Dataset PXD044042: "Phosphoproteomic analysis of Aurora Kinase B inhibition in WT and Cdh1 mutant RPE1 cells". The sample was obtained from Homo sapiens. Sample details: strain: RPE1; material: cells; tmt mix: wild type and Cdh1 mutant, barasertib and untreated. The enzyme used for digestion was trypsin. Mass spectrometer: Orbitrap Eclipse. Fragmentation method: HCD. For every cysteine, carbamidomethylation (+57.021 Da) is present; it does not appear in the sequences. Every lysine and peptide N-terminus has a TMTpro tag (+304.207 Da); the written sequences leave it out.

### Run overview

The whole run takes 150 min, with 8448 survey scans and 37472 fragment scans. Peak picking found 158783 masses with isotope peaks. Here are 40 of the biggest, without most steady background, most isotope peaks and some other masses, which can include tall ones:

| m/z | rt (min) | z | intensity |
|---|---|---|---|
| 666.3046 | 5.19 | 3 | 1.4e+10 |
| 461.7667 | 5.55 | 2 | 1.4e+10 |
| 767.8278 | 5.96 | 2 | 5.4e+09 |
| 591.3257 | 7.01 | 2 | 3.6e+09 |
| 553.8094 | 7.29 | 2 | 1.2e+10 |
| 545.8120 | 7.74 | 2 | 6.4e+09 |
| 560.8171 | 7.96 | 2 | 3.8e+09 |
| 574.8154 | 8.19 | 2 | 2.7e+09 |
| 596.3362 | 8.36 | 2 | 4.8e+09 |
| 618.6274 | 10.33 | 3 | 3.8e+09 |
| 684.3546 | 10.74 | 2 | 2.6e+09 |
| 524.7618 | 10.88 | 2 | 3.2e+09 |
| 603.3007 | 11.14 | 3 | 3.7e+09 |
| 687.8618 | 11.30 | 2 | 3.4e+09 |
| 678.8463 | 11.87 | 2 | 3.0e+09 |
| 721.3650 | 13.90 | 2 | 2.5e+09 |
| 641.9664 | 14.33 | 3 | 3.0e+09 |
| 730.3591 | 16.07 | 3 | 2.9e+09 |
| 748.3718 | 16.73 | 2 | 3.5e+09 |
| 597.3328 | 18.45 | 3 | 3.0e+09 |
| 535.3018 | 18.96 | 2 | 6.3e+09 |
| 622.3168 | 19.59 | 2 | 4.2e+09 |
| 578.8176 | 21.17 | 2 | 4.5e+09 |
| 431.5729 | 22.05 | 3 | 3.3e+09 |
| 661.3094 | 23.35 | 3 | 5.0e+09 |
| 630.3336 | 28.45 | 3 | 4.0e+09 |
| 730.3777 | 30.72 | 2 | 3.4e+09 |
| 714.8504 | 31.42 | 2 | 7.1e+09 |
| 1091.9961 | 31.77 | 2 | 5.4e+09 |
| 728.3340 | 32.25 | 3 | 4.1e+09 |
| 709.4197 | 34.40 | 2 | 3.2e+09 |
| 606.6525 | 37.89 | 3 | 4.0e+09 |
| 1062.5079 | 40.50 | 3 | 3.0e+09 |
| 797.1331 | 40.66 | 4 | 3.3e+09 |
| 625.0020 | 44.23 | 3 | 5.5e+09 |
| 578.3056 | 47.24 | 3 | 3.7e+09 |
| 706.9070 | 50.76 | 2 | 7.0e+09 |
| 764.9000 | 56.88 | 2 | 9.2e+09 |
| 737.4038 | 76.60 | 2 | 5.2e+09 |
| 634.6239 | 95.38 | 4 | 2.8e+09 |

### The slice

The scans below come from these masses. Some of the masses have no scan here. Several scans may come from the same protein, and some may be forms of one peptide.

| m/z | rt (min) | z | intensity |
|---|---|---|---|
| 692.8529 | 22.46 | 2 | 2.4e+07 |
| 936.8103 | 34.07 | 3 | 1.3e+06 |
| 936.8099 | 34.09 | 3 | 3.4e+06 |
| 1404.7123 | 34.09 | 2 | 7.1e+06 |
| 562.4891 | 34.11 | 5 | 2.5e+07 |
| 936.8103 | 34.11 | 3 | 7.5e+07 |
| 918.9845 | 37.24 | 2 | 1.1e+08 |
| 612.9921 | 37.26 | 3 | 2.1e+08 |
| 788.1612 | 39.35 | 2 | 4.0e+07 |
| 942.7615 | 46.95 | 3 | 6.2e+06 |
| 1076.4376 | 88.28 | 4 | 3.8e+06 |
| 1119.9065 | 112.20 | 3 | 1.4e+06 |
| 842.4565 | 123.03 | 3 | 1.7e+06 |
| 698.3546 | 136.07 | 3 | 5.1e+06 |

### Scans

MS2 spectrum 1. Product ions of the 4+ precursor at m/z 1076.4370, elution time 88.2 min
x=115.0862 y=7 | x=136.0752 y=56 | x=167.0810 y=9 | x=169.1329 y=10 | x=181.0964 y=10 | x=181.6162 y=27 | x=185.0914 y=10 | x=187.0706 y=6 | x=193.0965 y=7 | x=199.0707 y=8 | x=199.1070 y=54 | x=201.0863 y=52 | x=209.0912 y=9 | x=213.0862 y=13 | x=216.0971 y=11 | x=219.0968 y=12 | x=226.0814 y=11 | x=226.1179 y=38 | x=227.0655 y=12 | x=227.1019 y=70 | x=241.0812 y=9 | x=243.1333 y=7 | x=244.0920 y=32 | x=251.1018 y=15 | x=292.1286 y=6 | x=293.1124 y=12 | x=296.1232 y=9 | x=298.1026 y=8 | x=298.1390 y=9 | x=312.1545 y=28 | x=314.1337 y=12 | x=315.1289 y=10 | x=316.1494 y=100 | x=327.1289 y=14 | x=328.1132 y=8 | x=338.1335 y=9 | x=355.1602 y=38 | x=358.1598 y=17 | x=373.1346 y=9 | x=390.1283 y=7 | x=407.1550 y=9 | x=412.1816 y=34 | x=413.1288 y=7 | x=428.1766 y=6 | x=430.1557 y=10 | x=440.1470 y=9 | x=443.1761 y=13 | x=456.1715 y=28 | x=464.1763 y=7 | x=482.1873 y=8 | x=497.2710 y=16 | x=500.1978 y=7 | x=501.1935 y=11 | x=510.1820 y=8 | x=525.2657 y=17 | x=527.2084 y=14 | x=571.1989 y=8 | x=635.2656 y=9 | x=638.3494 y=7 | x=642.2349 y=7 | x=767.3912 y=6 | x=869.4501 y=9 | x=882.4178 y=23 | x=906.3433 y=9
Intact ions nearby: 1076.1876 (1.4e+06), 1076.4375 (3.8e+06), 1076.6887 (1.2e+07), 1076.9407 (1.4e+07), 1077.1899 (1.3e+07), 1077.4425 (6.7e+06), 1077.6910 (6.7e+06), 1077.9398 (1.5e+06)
Candidates: unidentified

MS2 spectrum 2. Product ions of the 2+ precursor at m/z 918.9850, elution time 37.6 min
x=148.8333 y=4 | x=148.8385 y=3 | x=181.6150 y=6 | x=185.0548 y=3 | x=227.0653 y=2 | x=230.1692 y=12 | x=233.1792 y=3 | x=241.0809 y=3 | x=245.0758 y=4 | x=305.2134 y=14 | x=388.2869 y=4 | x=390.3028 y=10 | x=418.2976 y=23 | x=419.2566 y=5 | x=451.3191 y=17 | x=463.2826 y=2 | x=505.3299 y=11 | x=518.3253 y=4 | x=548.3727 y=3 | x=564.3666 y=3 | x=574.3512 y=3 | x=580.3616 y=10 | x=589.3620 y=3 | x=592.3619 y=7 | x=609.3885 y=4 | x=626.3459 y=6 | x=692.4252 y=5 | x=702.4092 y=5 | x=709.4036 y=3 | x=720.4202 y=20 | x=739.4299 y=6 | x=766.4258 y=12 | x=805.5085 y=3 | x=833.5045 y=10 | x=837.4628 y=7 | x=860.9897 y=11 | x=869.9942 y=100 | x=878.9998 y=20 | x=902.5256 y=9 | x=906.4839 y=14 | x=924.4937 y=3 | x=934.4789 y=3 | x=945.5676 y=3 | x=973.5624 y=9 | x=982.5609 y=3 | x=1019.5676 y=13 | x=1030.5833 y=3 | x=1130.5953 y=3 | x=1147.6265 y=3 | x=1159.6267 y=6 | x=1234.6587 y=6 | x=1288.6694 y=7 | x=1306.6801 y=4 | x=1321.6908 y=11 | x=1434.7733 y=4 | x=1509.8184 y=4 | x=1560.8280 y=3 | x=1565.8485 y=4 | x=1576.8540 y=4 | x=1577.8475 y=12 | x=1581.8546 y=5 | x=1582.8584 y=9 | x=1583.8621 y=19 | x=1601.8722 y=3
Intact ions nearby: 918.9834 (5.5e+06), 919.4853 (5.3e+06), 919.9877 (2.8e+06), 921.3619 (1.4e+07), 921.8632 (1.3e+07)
Candidates: {"LSSQIS[+79.9663]AGEEK": 0.99}
Source protein: Protein LYRIC (MTDH, Q86UE4)
Peak assignments:
451.32	y1
580.36	y2
709.40	y3
766.43	y4
837.46	y5
418.30	b1
505.33	b2
592.36	b3
720.42	b4
833.50	b5
906.48	y6-98
1019.57	y7-98
1147.63	y8-98
1234.66	y9-98
1321.69	y10-98
574.35	b3-18
702.41	b4-18
902.53	b6-98
973.56	b7-98
1030.58	b8-98
1159.63	b9-98
1288.67	b10-98
390.30	a1
564.37	a3
692.43	a4
805.51	a5
869.99	precursor-98^2
305.21	tag ion

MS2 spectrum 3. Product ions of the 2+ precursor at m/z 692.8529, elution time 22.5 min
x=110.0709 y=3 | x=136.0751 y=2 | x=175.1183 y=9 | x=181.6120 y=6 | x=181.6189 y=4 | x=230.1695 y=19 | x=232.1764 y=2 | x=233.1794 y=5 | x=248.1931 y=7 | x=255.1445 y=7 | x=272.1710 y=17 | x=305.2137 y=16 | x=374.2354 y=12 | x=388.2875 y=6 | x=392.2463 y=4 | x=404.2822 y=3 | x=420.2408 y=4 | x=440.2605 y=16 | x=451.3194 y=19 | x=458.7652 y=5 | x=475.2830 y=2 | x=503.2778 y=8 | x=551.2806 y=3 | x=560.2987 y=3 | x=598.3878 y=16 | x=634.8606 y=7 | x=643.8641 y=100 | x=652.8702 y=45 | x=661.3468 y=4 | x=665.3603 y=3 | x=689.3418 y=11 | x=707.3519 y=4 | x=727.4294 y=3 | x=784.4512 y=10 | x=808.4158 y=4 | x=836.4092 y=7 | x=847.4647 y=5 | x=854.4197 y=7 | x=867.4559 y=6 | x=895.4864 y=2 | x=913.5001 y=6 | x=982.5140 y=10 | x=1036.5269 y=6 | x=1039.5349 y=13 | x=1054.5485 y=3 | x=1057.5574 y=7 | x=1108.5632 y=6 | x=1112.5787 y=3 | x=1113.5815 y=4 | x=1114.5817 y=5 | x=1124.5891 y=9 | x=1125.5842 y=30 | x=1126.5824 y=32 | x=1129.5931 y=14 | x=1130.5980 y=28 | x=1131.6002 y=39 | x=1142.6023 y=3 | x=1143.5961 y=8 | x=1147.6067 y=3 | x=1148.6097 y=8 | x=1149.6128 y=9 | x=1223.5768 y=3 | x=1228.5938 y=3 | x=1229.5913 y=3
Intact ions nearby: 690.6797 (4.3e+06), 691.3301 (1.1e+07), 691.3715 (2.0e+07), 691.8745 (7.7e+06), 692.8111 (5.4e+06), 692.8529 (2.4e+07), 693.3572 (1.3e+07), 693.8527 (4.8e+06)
Candidates: {"VCTIS[+79.9663]PAPR": 0.85, "VCT[+79.9663]ISPAPR": 0.10}
Source protein: Protein CBFA2T2 (CBFA2T2, O43439)
Peak assignments under the best match:
175.12	y1
272.17	y2
440.26	y4
404.28	b1
665.36	b3
255.14	y2-17
847.46	b5-98
643.86	precursor-98^2
305.21	tag ion

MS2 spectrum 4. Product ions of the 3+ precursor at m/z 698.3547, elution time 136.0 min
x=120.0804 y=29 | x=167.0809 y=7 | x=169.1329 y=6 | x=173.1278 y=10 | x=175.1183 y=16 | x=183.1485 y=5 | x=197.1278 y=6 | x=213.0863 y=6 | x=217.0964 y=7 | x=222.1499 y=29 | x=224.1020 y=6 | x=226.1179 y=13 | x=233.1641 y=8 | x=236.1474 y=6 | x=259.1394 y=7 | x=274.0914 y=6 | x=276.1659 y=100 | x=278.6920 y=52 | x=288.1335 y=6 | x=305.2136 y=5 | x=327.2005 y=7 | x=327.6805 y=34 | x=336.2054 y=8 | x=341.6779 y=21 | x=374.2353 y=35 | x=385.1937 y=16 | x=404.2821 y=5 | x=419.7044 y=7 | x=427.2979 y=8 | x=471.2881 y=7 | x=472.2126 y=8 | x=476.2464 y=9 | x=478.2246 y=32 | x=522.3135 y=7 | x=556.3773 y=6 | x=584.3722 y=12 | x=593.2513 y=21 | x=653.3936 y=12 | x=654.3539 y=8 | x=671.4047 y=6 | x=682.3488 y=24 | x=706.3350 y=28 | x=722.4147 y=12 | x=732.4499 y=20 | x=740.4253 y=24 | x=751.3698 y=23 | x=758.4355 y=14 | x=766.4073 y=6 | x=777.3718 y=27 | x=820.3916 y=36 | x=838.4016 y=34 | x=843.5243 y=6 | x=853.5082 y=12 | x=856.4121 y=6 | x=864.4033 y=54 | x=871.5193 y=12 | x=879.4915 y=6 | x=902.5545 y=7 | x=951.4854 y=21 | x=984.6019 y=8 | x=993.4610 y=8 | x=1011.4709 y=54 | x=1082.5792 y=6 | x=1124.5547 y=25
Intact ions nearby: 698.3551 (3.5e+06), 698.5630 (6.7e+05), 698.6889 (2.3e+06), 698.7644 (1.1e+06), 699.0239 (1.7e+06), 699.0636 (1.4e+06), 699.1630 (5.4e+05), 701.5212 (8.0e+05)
Candidates: {"S[+79.9663]PLSSILFSALDSDTR": 0.99}
Source protein: KAT8 regulatory NSL complex subunit 1 (KANSL1, Q7Z3B3)
Peak assignments:
175.12	y1
276.17	y2
478.22	y4
593.25	y5
706.34	y6
777.37	y7
864.40	y8
1011.47	y9
1124.55	y10
472.21	b1
682.35	b3
856.41	b5
1082.58	b7
259.14	y2-17
993.46	y9-18
471.29	b2-98
584.37	b3-98
671.40	b4-98
751.37	b4-18
758.44	b5-98
838.40	b5-18
871.52	b6-98
951.49	b6-18
984.60	b7-98
654.35	a3
120.08	immonium F
305.21	tag ion

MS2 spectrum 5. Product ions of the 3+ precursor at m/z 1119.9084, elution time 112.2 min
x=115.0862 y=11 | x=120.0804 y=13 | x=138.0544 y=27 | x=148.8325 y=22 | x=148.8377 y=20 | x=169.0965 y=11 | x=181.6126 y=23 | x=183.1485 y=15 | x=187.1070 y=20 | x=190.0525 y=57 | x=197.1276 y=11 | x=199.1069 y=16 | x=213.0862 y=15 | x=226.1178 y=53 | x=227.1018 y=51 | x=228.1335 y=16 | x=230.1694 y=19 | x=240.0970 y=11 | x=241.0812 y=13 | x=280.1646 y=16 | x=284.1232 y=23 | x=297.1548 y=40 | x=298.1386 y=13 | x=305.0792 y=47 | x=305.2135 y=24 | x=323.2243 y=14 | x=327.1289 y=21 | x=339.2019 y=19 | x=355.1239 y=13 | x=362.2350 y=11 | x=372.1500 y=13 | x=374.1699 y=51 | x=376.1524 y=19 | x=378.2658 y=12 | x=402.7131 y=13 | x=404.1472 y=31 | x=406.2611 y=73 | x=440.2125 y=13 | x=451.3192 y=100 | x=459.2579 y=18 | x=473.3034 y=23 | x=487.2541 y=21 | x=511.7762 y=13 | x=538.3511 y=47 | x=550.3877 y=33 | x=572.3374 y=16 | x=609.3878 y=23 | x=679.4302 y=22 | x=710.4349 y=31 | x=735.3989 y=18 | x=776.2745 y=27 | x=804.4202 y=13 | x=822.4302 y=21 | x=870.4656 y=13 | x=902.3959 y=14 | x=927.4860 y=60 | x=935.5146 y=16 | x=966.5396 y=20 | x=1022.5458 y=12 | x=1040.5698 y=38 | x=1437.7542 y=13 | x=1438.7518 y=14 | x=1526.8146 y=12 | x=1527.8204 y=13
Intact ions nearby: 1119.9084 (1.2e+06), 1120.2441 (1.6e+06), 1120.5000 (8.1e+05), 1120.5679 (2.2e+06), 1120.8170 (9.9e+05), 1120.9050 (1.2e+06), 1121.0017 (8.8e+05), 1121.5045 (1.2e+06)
Candidates: {"TPS[+79.9663]YSISSTLNPQAPEFILGCTASK": 0.90}
Source protein: Ubiquitin carboxyl-terminal hydrolase 10 (USP10, Q14694)
Peak assignments:
451.32	y1
538.35	y2
609.39	y3
710.43	y4
870.47	y5
927.49	y6
1040.57	y7
1526.81	y11
406.26	b1
572.34	b3-98
735.40	b4-98
822.43	b5-98
902.40	b5-18
935.51	b6-98
1022.55	b7-98
1437.75	b11-98
378.27	a1
297.15	int. PQA
298.14	int. APE
374.17	int. PEF
487.25	int. PEFI
120.08	immonium F
305.21	tag ion
1438.75	b11-98 isotope
1527.82	y11 isotope

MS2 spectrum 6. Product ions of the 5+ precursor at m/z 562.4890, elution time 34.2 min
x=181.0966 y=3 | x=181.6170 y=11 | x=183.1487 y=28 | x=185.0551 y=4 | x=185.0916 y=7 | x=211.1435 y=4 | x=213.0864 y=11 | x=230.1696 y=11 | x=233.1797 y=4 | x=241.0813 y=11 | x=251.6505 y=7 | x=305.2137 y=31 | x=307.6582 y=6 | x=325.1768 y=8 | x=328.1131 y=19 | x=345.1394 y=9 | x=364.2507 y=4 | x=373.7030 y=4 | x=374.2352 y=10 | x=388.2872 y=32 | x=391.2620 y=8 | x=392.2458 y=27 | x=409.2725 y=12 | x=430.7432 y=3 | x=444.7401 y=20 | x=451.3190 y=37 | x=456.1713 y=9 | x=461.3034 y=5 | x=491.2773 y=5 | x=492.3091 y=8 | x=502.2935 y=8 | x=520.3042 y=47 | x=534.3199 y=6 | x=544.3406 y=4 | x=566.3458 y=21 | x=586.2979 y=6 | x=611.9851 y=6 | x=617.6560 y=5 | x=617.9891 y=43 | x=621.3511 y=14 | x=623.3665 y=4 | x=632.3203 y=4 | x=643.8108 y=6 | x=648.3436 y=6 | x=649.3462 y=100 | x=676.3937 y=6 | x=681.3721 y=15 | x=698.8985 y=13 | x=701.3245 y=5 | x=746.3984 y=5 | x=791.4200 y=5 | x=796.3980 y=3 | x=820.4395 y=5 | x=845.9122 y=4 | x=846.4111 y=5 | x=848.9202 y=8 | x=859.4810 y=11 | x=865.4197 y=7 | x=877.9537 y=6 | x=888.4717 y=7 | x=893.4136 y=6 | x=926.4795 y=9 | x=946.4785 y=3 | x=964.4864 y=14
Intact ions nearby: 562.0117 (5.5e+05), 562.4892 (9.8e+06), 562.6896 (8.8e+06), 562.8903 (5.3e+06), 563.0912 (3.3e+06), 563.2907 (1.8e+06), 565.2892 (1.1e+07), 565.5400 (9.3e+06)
Candidates: {"SQEPIPDDQKVS[+79.9663]DDDK": 0.99}
Source protein: Protein LYRIC (MTDH, Q86UE4)
Peak assignments:
451.32	y1
566.35	y2
681.37	y3
796.40	y4
392.25	b1
520.30	b2
649.35	b3
746.40	b4
859.48	b5
865.42	y5-98
964.49	y6-98
698.90	y7-98^2
820.44	y9-98^2
877.95	y10-98^2
926.48	y11-98^2
502.29	b2-18
632.32	b3-17
364.25	a1
492.31	a2
621.35	a3
183.15	int. PI-28
185.09	int. PD-28
211.14	int. PI
213.09	int. PD
328.11	int. PDD
456.17	int. PDDQ
676.39	int. DQK
791.42	int. DDQK
888.47	int. PDDQK
305.21	tag ion

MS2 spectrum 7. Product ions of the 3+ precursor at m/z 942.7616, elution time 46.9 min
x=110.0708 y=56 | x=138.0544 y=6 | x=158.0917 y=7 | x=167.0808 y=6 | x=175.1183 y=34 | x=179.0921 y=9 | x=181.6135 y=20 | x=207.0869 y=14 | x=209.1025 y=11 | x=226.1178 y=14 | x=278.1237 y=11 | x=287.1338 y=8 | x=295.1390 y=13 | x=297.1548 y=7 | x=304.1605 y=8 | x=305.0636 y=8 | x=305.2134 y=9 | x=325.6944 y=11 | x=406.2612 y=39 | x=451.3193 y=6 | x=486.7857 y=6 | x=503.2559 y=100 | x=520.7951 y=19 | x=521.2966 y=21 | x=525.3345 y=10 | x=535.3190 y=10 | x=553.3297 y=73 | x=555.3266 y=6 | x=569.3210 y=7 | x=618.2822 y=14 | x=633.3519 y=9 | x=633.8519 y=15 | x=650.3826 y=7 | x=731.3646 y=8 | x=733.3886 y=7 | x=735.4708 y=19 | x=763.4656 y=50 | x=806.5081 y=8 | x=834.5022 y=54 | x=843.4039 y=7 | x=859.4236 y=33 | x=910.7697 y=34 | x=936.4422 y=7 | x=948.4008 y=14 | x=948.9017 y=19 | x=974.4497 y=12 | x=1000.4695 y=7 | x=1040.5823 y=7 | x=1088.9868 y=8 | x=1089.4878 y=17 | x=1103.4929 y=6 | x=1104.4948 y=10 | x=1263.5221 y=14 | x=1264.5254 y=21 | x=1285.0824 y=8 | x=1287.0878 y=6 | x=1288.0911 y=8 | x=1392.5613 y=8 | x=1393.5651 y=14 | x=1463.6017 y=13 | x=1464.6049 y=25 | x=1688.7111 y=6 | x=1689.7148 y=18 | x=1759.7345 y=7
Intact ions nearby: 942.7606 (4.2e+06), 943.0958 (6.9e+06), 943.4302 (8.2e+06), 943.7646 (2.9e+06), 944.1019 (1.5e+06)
Candidates: {"TFPLAHS[+79.9663]PQAECEDQLDAQER": 0.99}
Source protein: KAT8 regulatory NSL complex subunit 1 (KANSL1, Q7Z3B3)
Peak assignments:
175.12	y1
304.16	y2
503.26	y4
618.28	y5
731.36	y6
859.42	y7
974.45	y8
1103.49	y9
1263.52	y10
1392.56	y11
1463.60	y12
1688.71	y14
406.26	b1
553.33	b2
650.38	b3
763.47	b4
834.50	b5
158.09	y1-17
287.13	y2-17
535.32	b2-18
1040.58	b7-98
520.80	b7-98^2
569.32	b8-98^2
633.35	b9-98^2
733.39	b11-98^2
525.33	a2
735.47	a4
806.51	a5
209.10	int. AH
226.12	int. PQ
297.15	int. PQA
305.06	int. HS[+79.9663]
110.07	immonium H
305.21	tag ion
521.30	b7-98^2 isotope
1264.53	y10 isotope

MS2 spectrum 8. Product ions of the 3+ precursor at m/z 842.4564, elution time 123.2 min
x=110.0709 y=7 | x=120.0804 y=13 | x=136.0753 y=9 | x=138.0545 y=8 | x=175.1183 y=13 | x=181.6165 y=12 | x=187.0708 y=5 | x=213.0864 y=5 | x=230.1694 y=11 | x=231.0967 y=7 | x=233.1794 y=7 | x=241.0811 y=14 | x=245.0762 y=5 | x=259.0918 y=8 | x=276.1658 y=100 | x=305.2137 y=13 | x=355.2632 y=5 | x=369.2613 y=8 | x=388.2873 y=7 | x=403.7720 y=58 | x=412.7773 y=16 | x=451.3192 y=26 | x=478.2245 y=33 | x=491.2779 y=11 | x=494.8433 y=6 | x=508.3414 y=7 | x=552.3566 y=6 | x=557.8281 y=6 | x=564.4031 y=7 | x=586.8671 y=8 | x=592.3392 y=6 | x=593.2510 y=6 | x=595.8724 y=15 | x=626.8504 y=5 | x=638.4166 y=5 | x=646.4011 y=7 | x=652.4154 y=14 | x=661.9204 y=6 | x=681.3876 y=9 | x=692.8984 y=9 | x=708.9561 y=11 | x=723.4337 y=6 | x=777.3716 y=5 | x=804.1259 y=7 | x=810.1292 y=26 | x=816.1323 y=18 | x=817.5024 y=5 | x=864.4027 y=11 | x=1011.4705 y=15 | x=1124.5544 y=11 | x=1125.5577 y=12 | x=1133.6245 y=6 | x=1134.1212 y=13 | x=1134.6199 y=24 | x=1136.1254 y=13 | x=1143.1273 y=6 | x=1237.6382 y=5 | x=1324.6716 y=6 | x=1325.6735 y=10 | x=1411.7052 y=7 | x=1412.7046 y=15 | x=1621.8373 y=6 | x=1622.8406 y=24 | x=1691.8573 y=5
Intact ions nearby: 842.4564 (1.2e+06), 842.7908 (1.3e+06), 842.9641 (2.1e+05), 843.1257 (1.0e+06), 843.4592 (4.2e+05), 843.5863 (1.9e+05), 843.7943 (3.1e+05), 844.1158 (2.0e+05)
Against scan 4, this peptide measures about 432.31 Da heavier. Shared peaks include that scan's y1, y2, y4, y5, y7, y8, y9 and y10.
Candidates: {"KS[+79.9663]PLSSILFSALDSDTR": 0.99}
Source protein: KAT8 regulatory NSL complex subunit 1 (KANSL1, Q7Z3B3)
Peak assignments:
175.12	y1
276.17	y2
478.22	y4
593.25	y5
777.37	y7
864.40	y8
1011.47	y9
1124.55	y10
1237.64	y11
1324.67	y12
1411.71	y13
1621.84	y15
369.26	b1^2
557.83	b4^2
403.77	b2-98^2
552.36	b5-98^2
592.34	b5-18^2
595.87	b6-98^2
652.42	b7-98^2
708.96	b8-98^2
120.08	immonium F
305.21	tag ion
1125.56	y10 isotope

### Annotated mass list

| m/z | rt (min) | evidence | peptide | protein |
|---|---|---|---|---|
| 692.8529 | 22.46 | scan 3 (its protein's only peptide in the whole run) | VCTIS[+79.9663]PAPR (site uncertain) | CBFA2T2 (rests on one peptide) |
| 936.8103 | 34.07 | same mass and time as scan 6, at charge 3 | SQEPIPDDQKVS[+79.9663]DDDK | MTDH |
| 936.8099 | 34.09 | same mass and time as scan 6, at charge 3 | SQEPIPDDQKVS[+79.9663]DDDK | MTDH |
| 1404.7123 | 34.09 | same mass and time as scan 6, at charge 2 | SQEPIPDDQKVS[+79.9663]DDDK | MTDH |
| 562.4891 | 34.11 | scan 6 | SQEPIPDDQKVS[+79.9663]DDDK | MTDH |
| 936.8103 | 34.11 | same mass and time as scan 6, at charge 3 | SQEPIPDDQKVS[+79.9663]DDDK | MTDH |
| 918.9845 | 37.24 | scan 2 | LSSQIS[+79.9663]AGEEK | MTDH |
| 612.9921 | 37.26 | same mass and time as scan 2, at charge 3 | LSSQIS[+79.9663]AGEEK | MTDH |
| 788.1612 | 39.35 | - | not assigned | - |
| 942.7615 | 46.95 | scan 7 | TFPLAHS[+79.9663]PQAECEDQLDAQER | KANSL1 |
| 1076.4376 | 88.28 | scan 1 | not assigned | - |
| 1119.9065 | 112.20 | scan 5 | TPS[+79.9663]YSISSTLNPQAPEFILGCTASK | USP10 |
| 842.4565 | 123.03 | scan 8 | KS[+79.9663]PLSSILFSALDSDTR | KANSL1 |
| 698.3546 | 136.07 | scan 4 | S[+79.9663]PLSSILFSALDSDTR | KANSL1 |

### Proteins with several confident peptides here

- Scans 2 and 6: 2 peptides of Protein LYRIC (MTDH, Q86UE4). These scans cover residues 293-303 and 415-430 of its 582 residues.
- Scans 4, 7 and 8: 3 peptides of KAT8 regulatory NSL complex subunit 1 (KANSL1, Q7Z3B3). These scans cover residues 267-283 and 1039-1059 of its 1105 residues.